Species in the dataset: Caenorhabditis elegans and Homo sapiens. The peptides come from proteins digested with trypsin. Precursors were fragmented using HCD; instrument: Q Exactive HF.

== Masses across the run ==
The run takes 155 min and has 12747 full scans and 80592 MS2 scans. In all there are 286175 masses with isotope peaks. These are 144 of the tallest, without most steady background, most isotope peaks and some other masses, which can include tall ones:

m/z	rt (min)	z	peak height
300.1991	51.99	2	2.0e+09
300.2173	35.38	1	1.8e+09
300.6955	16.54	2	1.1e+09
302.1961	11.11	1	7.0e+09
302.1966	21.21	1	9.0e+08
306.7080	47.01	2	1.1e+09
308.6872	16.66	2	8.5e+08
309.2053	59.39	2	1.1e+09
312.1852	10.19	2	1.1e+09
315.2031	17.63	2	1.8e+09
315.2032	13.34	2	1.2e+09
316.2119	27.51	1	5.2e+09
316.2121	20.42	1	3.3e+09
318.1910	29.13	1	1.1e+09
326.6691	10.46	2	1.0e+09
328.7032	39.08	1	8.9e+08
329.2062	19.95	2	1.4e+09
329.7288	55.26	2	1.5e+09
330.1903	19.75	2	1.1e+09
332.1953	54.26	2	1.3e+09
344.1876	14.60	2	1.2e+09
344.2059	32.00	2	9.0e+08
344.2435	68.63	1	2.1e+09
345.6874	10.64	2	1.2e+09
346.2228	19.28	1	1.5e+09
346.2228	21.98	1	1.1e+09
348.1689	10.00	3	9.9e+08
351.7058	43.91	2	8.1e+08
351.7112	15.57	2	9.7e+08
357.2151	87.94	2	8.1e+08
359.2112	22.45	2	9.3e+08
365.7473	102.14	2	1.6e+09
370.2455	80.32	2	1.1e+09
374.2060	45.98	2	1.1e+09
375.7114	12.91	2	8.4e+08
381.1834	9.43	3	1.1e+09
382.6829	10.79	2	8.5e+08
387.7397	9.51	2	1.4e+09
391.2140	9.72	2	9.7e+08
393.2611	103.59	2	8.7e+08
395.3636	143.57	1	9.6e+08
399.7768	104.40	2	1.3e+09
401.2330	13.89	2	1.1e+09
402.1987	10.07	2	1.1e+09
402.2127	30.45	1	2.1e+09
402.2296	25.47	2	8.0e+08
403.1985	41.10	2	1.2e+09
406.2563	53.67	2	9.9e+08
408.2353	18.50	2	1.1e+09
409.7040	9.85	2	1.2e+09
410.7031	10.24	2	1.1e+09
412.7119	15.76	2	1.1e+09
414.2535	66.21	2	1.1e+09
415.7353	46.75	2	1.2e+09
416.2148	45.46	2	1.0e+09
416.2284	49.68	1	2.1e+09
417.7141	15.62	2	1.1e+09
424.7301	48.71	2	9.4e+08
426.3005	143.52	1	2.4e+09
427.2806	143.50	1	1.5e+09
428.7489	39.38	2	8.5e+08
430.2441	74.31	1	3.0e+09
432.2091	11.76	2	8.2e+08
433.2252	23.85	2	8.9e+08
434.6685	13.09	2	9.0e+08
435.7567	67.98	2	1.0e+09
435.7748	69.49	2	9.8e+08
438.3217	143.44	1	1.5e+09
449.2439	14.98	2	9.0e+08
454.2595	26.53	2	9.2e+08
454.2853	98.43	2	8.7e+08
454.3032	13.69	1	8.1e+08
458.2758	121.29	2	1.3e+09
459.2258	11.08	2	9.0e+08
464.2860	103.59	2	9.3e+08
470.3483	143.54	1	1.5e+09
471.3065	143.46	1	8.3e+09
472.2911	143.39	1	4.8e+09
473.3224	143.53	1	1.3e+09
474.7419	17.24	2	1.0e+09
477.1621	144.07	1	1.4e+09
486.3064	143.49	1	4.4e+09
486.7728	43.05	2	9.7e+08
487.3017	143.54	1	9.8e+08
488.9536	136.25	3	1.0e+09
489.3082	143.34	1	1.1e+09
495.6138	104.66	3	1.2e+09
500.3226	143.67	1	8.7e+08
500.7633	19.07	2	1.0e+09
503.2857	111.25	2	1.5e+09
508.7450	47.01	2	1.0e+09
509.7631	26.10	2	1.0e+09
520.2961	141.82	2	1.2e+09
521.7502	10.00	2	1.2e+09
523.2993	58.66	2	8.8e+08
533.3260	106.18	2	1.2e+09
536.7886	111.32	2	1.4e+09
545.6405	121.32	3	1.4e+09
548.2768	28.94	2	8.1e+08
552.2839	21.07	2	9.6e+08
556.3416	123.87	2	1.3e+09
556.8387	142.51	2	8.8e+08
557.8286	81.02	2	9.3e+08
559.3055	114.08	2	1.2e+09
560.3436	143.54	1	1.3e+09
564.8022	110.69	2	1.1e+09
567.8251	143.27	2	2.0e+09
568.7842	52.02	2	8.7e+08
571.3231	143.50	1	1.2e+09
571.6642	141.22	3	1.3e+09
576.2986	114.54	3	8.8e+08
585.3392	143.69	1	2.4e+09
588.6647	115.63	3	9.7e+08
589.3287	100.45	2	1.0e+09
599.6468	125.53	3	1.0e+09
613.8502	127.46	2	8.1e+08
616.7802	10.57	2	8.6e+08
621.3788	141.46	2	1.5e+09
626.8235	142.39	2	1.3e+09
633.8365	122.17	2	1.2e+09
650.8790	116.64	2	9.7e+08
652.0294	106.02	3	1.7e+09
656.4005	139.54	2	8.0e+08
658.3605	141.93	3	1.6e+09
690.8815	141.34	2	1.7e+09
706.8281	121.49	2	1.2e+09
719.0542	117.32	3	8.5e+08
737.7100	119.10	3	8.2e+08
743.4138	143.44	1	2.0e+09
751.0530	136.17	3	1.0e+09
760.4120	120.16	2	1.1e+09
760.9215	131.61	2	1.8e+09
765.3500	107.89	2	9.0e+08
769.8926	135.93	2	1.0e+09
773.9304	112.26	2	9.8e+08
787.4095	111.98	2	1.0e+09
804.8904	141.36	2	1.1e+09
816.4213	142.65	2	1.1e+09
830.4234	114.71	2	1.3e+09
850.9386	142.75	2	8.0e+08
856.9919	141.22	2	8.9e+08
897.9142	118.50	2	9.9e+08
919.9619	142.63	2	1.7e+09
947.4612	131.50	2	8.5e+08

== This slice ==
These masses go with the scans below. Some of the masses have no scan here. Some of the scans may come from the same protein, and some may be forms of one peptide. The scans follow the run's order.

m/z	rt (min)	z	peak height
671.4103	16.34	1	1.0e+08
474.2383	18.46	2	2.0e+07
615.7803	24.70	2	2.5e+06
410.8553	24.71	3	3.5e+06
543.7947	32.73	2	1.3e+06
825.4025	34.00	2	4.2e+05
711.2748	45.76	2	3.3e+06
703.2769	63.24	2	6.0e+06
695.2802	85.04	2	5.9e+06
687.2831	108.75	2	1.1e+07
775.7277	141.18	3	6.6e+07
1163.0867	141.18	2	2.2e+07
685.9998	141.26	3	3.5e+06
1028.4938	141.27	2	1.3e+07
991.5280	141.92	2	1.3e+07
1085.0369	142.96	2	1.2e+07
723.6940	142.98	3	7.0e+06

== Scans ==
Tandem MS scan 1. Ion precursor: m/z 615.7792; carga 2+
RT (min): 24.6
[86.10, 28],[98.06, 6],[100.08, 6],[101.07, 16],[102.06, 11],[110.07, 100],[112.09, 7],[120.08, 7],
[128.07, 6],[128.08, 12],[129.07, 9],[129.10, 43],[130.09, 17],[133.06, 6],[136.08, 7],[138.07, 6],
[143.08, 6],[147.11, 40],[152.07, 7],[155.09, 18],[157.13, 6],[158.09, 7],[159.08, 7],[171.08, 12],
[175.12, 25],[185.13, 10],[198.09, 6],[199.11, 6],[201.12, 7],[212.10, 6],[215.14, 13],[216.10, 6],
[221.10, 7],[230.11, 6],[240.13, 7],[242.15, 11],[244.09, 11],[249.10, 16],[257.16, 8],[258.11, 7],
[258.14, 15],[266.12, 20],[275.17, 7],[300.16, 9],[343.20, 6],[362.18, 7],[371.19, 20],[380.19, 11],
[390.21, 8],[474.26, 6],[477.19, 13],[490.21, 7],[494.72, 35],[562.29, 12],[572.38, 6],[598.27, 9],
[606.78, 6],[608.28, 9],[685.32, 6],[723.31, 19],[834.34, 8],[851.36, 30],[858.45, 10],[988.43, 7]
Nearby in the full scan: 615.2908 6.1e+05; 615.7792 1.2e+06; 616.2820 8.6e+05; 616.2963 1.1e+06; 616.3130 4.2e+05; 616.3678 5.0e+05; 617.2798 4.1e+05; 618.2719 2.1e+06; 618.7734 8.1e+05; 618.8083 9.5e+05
Best candidate: EIHQDTW(diox)NR
Reliability: 0.85
Not ruled out: something unlisted (confidence 0.15)
Protein: Nematode cuticle collagen N-terminal domain-containing protein (col-140, Q19813)
Peak annotations: immonium L/I = 86.10; immonium Q = 101.07; a1 = 102.06; immonium H = 110.07; immonium R-NH3 = 112.09; y1-NH3 = 158.09; y1 = 175.12; a2 = 215.14; b3-H2O = 362.18; b3 = 380.19; y3-NH3 = 490.21; y7(2+) = 494.72; precursor-H2O(2+) = 606.78; y4 = 608.28; y5 = 723.31; y6-NH3 = 834.34; y6 = 851.36; y7 = 988.43

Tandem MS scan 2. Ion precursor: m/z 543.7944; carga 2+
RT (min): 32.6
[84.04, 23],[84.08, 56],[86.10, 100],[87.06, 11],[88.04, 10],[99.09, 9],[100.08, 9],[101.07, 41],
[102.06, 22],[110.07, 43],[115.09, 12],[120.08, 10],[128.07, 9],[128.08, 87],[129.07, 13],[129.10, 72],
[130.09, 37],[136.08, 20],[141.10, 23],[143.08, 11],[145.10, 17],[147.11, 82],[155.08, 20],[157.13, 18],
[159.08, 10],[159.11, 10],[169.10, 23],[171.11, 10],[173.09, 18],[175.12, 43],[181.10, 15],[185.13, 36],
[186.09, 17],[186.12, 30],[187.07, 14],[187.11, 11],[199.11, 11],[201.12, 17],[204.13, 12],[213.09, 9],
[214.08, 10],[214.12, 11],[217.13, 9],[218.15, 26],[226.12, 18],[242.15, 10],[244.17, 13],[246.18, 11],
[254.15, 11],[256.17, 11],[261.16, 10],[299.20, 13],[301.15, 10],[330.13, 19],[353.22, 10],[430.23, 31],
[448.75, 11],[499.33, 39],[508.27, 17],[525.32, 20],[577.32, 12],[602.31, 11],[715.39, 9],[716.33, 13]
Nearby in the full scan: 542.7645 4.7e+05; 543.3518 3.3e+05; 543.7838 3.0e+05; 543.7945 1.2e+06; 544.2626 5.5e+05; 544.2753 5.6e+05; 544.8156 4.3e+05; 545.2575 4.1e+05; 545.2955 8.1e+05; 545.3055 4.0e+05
Best candidate: TAQAIATPEGK
Reliability: 0.99
Protein: Calcium-transporting ATPase (pmr-1, G5EDU1)
Peak annotations: immonium E-H2O = 84.04; immonium K-NH3 = 84.08; immonium L/I = 86.10; immonium Q = 101.07; immonium E = 102.06; y1-H2O = 129.10; y1-NH3 = 130.09; a2 = 145.10; y1 = 147.11; b2-H2O = 155.08; b2 = 173.09; y2-H2O = 186.12; y2-NH3 = 187.11; y2 = 204.13; AIA internal = 256.17; b3 = 301.15; y4 = 430.23; y9-H2O(2+) = 448.75; y6 = 602.31; y7 = 715.39

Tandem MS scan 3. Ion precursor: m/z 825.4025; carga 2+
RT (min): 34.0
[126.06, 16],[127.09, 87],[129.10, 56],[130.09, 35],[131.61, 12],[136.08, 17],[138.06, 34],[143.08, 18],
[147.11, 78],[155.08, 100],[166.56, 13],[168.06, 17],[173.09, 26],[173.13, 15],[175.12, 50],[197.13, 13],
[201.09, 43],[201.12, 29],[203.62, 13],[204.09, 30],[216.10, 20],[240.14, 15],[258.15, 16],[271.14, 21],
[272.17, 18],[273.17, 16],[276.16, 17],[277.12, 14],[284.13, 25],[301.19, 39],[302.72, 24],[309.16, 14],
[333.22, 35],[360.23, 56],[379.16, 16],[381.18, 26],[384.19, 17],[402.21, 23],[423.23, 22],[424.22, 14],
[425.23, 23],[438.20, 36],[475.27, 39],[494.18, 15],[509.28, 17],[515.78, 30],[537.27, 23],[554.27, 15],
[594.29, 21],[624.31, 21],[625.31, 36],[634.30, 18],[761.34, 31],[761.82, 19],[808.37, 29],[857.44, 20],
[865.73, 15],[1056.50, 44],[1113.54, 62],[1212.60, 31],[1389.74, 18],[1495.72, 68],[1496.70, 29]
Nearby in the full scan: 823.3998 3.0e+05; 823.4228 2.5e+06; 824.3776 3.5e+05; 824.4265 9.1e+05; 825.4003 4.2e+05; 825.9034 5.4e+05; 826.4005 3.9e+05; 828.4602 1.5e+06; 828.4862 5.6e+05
Best candidate: GPPGEVGPAGPSGDN(deam)GRK
Reliability: 0.85
Not ruled out: something unlisted (confidence 0.15)
Protein: Nematode cuticle collagen N-terminal domain-containing protein (col-140, Q19813)
Peak annotations: a2 = 127.09; y1-H2O = 129.10; y1-NH3 = 130.09; y1 = 147.11; b2 = 155.08; PGE internal = 284.13; b4 = 309.16; y3 = 360.23; PPGE internal = 381.18; b5 = 438.20; y4 = 475.27; a6 = 509.28; b6 = 537.27; b7 = 594.29; y11 = 1056.50; y12 = 1113.54; y13 = 1212.60; y16 = 1495.72

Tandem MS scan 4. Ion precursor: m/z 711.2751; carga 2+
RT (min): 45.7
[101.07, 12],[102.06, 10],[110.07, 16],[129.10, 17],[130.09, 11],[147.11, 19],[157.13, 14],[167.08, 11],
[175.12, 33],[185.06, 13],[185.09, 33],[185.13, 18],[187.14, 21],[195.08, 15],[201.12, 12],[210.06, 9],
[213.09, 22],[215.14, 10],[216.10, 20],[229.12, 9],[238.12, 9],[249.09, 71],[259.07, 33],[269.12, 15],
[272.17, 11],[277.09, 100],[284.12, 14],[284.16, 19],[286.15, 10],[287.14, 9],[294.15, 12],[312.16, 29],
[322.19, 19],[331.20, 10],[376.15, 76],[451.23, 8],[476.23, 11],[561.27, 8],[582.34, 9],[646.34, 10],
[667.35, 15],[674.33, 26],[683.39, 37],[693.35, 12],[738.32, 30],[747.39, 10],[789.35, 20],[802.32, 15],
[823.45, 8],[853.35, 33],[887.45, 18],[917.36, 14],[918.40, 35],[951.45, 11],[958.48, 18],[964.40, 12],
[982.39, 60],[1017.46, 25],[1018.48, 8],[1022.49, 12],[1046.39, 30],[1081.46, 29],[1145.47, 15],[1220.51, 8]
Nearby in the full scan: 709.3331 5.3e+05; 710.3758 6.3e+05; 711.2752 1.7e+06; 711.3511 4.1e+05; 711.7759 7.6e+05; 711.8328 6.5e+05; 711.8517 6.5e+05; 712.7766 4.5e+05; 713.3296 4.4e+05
Best candidate: M(ox)EVEDGM(diox)MEFR
Reliability: 0.45
Not ruled out: M(ox)EVEDGMM(diox)EFR (confidence 0.45)
Positional isomers that this scan does not fully resolve.
Protein: Nematode cuticle collagen N-terminal domain-containing protein (col-140, Q19813)
Peak annotations (first sequence): immonium E = 102.06; y1 = 175.12; b2-CH4SO = 213.09; a2 = 249.09; b2-H2O = 259.07; b2 = 277.09; b3-CH4SO = 312.16; y2 = 322.19; b3 = 376.15; y3 = 451.23; y6 = 802.32; y7 = 917.36; y8 = 1046.39; y9 = 1145.47

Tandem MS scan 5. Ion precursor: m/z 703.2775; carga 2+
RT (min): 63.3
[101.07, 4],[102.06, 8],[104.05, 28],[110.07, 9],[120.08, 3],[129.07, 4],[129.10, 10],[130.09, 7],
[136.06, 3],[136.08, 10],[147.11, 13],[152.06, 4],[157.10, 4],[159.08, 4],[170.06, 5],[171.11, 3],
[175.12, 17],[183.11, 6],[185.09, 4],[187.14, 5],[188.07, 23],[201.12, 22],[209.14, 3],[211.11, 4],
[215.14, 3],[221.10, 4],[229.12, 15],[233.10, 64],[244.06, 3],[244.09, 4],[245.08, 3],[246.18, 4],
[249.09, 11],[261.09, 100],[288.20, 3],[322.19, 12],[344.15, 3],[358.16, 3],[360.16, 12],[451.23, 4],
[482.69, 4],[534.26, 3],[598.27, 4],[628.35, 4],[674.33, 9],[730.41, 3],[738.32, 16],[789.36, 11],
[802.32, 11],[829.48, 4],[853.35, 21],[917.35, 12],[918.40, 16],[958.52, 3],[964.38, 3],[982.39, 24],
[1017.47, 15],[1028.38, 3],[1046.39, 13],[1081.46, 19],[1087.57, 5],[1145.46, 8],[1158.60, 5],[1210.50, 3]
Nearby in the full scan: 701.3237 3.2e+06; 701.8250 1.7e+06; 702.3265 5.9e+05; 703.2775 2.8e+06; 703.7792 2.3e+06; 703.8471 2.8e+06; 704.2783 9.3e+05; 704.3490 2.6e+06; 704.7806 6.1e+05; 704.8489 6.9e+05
Best candidate: MEVEDGM(ox)M(ox)EFR
Reliability: 0.99
Protein: Nematode cuticle collagen N-terminal domain-containing protein (col-140, Q19813)
Peak annotations: immonium E = 102.06; immonium M = 104.05; immonium F = 120.08; y1 = 175.12; EV-CO internal = 201.12; EV-H2O internal = 211.11; EV internal = 229.12; a2 = 233.10; ED internal = 245.08; b2 = 261.09; y2 = 322.19; VED internal = 344.15; EVE internal = 358.16; b3 = 360.16; y3 = 451.23; y4 = 598.27; y6-CH4SO = 738.32; y6 = 802.32; y7-CH4SO = 853.35; y7 = 917.35; y8-CH4SO = 982.39; y8-H2O = 1028.38; y8 = 1046.39; y9-CH4SO = 1081.46; y9 = 1145.46
Probable co-eluting peptide: M(ox)TAEEVQDQIVK (2+), giving y1 = 147.11; y2 = 246.18; b2 = 249.09; y6 = 730.41; y7 = 829.48; y8 = 958.52; y10 = 1158.60

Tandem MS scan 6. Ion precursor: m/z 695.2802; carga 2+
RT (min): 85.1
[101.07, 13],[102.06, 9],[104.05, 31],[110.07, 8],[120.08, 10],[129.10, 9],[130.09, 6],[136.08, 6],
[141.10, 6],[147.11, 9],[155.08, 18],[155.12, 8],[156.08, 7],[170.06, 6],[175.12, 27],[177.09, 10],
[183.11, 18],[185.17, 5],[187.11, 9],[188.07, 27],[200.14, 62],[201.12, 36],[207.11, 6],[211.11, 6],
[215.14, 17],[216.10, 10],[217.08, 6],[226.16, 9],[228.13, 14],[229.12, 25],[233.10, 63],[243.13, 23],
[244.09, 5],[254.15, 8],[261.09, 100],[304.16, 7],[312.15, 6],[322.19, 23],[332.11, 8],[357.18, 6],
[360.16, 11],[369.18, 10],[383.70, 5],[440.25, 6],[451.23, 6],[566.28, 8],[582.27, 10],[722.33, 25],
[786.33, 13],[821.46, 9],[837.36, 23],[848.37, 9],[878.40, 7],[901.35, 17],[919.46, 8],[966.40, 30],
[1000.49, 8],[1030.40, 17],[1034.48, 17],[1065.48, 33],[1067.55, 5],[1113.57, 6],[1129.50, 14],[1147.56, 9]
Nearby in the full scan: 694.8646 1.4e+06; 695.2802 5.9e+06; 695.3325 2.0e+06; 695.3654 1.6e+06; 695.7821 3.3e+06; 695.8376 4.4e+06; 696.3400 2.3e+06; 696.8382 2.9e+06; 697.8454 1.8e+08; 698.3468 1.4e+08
Compared with scan 5, the neutral mass is about 15.99 Da lighter. Shared peaks include scan 5's b2, b3, y1, y2 and y3. Shifted by that mass: that scan's y4 to 582.27, y6 to 786.33, y7 to 901.35, y8 to 1030.40.
Best candidate: MEVEDGM(ox)MEFR
Reliability: 0.95
Not ruled out: MEVEDGMM(ox)EFR (confidence 0.05)
Positional isomers that this scan does not fully resolve.
Protein: Nematode cuticle collagen N-terminal domain-containing protein (col-140, Q19813)
Peak annotations (first sequence): immonium E = 102.06; immonium M = 104.05; immonium F = 120.08; y1 = 175.12; a2 = 233.10; b2 = 261.09; y2 = 322.19; b3 = 360.16; y3 = 451.23; y4 = 582.27; y6-CH4SO = 722.33; y6 = 786.33; y7-CH4SO = 837.36; y7 = 901.35; y8-CH4SO = 966.40; y8 = 1030.40

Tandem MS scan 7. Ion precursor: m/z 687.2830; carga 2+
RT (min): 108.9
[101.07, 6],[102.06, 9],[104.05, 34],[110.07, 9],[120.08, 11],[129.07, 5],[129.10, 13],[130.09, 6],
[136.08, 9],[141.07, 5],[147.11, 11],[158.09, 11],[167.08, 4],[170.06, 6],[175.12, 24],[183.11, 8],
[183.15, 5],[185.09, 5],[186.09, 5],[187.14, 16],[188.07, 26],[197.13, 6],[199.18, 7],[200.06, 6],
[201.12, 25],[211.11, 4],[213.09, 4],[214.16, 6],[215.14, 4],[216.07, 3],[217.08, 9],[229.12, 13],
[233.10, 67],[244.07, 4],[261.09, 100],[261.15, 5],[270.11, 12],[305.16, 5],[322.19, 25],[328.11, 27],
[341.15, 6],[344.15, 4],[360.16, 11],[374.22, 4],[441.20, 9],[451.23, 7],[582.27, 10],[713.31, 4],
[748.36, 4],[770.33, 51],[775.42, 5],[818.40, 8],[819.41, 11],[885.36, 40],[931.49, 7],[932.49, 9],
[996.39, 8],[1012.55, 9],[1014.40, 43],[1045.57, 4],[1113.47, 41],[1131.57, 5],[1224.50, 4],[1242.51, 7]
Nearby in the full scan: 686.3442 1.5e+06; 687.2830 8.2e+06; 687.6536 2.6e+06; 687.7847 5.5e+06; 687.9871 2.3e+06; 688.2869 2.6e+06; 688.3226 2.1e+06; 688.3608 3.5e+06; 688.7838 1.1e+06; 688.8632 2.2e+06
Against scan 6, the neutral mass is about 15.99 Da lighter. Recurring here: that scan's b2, b3, y1, y2, y3 and y4. Moved by the same mass: that scan's y6 to 770.33, y7 to 885.36, y8 to 1014.40.
Best candidate: MEVEDGMMEFR
Reliability: 0.99
Protein: Nematode cuticle collagen N-terminal domain-containing protein (col-140, Q19813)
Peak annotations: immonium E = 102.06; immonium M = 104.05; immonium F = 120.08; y1-NH3 = 158.09; y1 = 175.12; EV-CO internal = 201.12; EV-H2O internal = 211.11; EV internal = 229.12; a2 = 233.10; b2 = 261.09; y2-NH3 = 305.16; y2 = 322.19; VED internal = 344.15; b3 = 360.16; y3 = 451.23; y4 = 582.27; y5 = 713.31; y6 = 770.33; y7 = 885.36; y8-H2O = 996.39; y8 = 1014.40; y9 = 1113.47; y10-H2O = 1224.50; y10 = 1242.51

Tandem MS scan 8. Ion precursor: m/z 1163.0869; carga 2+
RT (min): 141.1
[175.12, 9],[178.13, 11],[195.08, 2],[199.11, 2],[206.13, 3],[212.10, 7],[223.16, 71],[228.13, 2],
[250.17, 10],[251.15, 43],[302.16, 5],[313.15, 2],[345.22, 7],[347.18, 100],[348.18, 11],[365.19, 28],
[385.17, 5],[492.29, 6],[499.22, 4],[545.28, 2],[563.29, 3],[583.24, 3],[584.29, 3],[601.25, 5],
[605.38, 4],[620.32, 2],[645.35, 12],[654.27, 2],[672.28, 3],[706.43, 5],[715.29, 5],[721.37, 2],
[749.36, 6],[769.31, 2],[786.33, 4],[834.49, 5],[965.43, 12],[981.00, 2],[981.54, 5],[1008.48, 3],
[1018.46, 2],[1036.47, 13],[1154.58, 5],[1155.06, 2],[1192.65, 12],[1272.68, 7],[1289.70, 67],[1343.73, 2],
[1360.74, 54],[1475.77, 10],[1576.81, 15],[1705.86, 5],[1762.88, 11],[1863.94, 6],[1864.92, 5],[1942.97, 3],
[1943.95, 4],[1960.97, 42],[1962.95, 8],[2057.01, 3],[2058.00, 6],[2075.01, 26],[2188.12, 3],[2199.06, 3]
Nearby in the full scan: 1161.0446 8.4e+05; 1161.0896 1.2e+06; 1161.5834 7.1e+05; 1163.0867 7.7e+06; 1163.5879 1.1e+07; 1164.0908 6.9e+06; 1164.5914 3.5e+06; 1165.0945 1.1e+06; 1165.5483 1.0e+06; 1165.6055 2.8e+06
Best candidate: HINPTGETDAPPNFQTLFGIR
Reliability: 0.99
Protein: Nematode cuticle collagen N-terminal domain-containing protein (col-140, Q19813)
Peak annotations: y1 = 175.12; PT internal = 199.11; NP internal = 212.10; a2 = 223.16; IN internal = 228.13; b2 = 251.15; NPT internal = 313.15; y3 = 345.22; b3-H2O = 347.18; b3 = 365.19; PTGE internal = 385.17; y4 = 492.29; b5-H2O = 545.28; b5 = 563.29; PPNFQ internal = 584.29; PTGETD internal = 601.25; y5 = 605.38; b6 = 620.32; y11(2+) = 645.35; y6 = 706.43; a7 = 721.37; b7 = 749.36; y7 = 834.49; b9 = 965.43; y18(2+) = 981.00; a10 = 1008.48; b10-H2O = 1018.46; b10 = 1036.47; precursor-NH3(2+) = 1154.58; y10 = 1192.65; y11-NH3 = 1272.68; y11 = 1289.70; y12 = 1360.74; y13 = 1475.77; y14 = 1576.81; y15 = 1705.86; y16 = 1762.88; y17 = 1863.94; y18-H2O = 1942.97; y18-NH3 = 1943.95; y18 = 1960.97; b18-H2O = 1962.95; y19-H2O = 2057.01; y19-NH3 = 2058.00; y19 = 2075.01; y20 = 2188.12

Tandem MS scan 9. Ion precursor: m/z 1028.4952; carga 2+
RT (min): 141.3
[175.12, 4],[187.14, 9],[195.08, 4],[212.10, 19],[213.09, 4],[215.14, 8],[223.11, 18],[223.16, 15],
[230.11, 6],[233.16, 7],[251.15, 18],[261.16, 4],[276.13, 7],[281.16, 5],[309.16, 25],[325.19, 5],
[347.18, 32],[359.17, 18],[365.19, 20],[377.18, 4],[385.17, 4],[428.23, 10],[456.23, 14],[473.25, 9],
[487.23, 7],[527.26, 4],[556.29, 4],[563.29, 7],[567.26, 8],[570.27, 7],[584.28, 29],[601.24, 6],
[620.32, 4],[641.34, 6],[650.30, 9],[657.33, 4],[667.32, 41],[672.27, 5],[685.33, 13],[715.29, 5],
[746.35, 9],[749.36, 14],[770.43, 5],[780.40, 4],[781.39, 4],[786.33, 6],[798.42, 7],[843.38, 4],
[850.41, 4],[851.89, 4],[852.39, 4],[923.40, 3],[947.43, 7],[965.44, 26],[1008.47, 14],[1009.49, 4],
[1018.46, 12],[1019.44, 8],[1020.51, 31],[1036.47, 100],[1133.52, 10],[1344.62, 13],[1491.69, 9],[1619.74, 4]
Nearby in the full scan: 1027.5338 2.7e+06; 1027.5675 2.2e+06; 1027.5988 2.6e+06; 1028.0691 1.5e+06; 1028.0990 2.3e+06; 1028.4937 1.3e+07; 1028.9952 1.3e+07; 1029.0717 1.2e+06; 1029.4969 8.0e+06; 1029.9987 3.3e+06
Against scan 8, the neutral mass is about 269.18 Da lighter. Recurring here: that scan's b2, b3, b5, b6, b7, b9 and b10. Moved by the same mass: that scan's y4 to 223.11 (y2 here), y11 to 1020.51 (y9 here).
Best candidate: HINPTGETDAPPNFQTLFG
Reliability: 0.99
Protein: Nematode cuticle collagen N-terminal domain-containing protein (col-140, Q19813)
Peak annotations: TL-CO internal = 187.14; NP internal = 212.10; TL internal = 215.14; y2 = 223.11; a2 = 223.16; QT internal = 230.11; LF-CO internal = 233.16; b2 = 251.15; LF internal = 261.16; FQ internal = 276.13; PPN internal = 309.16; INP internal = 325.19; b3-H2O = 347.18; PNF internal = 359.17; b3 = 365.19; FQT internal = 377.18; PTGE internal = 385.17; PPNF internal = 456.23; PNFQ internal = 487.23; b5 = 563.29; b11(2+) = 567.26; PPNFQ internal = 584.28; PTGETD internal = 601.24; b6 = 620.32; PPNFQT internal = 685.33; b14(2+) = 746.35; b7 = 749.36; b8 = 850.41; b16-H2O(2+) = 851.89; b16-NH3(2+) = 852.39; b9-H2O = 947.43; b9 = 965.44; a10 = 1008.47; b10-H2O = 1018.46; b10-NH3 = 1019.44; y9 = 1020.51; b10 = 1036.47; b11 = 1133.52; b13 = 1344.62; b14 = 1491.69; b15 = 1619.74

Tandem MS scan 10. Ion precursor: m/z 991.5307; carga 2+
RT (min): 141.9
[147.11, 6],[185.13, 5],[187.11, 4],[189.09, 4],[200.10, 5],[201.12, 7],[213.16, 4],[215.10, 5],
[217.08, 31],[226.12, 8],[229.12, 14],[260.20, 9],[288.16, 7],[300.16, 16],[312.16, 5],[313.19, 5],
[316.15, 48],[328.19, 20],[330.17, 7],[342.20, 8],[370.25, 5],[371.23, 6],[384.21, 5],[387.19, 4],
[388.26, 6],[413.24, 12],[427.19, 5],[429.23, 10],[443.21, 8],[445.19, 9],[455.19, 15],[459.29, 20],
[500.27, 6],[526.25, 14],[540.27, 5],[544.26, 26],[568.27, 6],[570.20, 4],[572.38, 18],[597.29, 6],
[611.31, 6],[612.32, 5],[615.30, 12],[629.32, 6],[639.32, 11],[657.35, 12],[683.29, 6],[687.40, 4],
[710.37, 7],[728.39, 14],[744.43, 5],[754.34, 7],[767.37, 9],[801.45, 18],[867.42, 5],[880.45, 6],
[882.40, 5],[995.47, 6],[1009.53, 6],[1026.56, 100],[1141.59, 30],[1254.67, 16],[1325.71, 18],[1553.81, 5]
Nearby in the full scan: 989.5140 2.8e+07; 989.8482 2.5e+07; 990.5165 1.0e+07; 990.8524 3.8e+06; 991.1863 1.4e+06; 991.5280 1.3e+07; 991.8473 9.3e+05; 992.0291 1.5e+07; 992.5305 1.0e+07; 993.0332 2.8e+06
Best candidate: no peptide assigned

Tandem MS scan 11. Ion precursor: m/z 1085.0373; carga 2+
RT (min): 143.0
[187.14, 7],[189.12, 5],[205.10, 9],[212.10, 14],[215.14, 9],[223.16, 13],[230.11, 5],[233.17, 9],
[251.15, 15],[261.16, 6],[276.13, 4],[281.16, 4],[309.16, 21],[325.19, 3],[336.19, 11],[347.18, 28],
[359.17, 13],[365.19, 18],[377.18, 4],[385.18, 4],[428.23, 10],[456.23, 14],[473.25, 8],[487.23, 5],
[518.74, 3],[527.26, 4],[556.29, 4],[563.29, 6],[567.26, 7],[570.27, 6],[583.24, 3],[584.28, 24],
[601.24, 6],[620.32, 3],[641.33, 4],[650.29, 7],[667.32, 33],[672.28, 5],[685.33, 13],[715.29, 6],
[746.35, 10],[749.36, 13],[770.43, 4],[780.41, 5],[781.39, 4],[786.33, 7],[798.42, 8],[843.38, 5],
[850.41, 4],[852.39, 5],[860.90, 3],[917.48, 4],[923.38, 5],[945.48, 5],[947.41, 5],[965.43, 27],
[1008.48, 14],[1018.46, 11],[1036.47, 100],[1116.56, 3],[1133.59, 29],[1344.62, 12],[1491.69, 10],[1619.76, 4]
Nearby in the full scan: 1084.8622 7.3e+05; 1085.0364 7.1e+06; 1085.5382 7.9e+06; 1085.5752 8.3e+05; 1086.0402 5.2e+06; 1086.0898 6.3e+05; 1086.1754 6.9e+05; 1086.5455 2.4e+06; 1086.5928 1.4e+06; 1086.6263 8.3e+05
Compared with scan 9, the neutral mass is about 113.08 Da heavier. The peaks in common include that scan's b8, b9, b10, b11(2+), b13, b14, b14(2+) and b15. Shifted by that mass: scan 9's y2 to 336.19 (y3 here), y9 to 1133.59 (y10 here).
Best candidate: HINPTGETDAPPNFQTLFGI
Reliability: 0.99
Protein: Nematode cuticle collagen N-terminal domain-containing protein (col-140, Q19813)
Peak annotations: TL-CO internal = 187.14; y2 = 189.12; FG internal = 205.10; NP internal = 212.10; TL internal = 215.14; a2 = 223.16; QT internal = 230.11; LF-CO internal = 233.17; b2 = 251.15; LF internal = 261.16; FQ internal = 276.13; PPN internal = 309.16; INP internal = 325.19; y3 = 336.19; b3-H2O = 347.18; PNF internal = 359.17; b3 = 365.19; FQT internal = 377.18; PTGE internal = 385.18; PPNF internal = 456.23; PNFQ internal = 487.23; b10(2+) = 518.74; b5 = 563.29; b11(2+) = 567.26; PPNFQ internal = 584.28; PTGETD internal = 601.24; b6 = 620.32; PPNFQT internal = 685.33; b14(2+) = 746.35; b7 = 749.36; b8 = 850.41; b16-NH3(2+) = 852.39; b16(2+) = 860.90; b9 = 965.43; a10 = 1008.48; b10-H2O = 1018.46; b10 = 1036.47; y10 = 1133.59; b13 = 1344.62; b14 = 1491.69; b15 = 1619.76

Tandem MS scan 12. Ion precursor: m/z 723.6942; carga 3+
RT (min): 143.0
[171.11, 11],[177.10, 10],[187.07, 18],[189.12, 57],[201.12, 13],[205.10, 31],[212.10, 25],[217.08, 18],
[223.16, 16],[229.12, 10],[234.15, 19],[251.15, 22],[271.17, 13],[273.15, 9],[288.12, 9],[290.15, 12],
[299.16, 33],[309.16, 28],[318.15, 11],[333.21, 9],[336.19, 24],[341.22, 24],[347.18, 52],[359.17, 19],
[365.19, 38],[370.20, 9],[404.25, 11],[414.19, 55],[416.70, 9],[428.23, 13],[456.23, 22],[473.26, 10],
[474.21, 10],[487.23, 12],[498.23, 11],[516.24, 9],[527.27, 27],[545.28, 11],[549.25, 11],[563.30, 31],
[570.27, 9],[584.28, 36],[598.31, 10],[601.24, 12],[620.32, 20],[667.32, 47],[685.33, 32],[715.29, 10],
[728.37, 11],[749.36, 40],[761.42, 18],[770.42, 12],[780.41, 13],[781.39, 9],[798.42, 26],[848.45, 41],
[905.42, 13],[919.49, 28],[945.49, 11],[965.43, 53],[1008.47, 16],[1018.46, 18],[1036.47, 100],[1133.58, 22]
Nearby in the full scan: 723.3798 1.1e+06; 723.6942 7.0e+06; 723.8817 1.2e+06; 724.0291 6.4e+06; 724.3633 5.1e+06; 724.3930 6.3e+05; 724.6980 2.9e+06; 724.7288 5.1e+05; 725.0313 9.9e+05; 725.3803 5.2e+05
The same neutral mass as scan 11, in a different charge state and at about the same time. Recurring here: scan 11's b3, b5, b6, b7, b9, b10, y2 and y3.
Best candidate: HINPTGETDAPPNFQTLFGI
Reliability: 0.90
Protein: Nematode cuticle collagen N-terminal domain-containing protein (col-140, Q19813)
Peak annotations: y2-H2O = 171.11; y2 = 189.12; a2 = 223.16; b2 = 251.15; b5-H2O(2+) = 273.15; TGE internal = 288.12; PPN internal = 309.16; y3 = 336.19; b3-H2O = 347.18; PNF internal = 359.17; b3 = 365.19; b8-H2O(2+) = 416.70; PPNF internal = 456.23; b9-H2O(2+) = 474.21; PNFQ internal = 487.23; b5-H2O = 545.28; b5 = 563.30; PPNFQ internal = 584.28; PTGETD internal = 601.24; b6 = 620.32; PPNFQT internal = 685.33; b7 = 749.36; b9 = 965.43; a10 = 1008.47; b10-H2O = 1018.46; b10 = 1036.47

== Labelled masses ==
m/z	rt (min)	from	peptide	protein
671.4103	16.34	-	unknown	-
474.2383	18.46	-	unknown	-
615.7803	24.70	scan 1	EIHQDTW(diox)NR	col-140
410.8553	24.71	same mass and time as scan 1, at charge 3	EIHQDTW(diox)NR	col-140
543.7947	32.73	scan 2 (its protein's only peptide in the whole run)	TAQAIATPEGK	pmr-1 (rests on one peptide)
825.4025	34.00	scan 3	GPPGEVGPAGPSGDN(deam)GRK	col-140
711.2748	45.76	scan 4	M(ox)EVEDGM(diox)MEFR (site uncertain)	col-140
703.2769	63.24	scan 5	MEVEDGM(ox)M(ox)EFR	col-140
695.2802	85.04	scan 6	MEVEDGM(ox)MEFR (site uncertain)	col-140
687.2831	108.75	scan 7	MEVEDGMMEFR	col-140
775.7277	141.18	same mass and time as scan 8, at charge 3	HINPTGETDAPPNFQTLFGIR	col-140
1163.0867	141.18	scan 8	HINPTGETDAPPNFQTLFGIR	col-140
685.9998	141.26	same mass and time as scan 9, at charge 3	HINPTGETDAPPNFQTLFG	col-140
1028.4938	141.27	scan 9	HINPTGETDAPPNFQTLFG	col-140
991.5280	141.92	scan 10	unknown	-
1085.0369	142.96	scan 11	HINPTGETDAPPNFQTLFGI	col-140
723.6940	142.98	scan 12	HINPTGETDAPPNFQTLFGI	col-140

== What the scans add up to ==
- Scans 1, 3, 4, 5, 6, 7, 8, 9, 11 and 12: 6 peptides of Nematode cuticle collagen N-terminal domain-containing protein (col-140, Q19813). These scans cover residues 35-54, 59-79 and 154-171 of its 289 residues.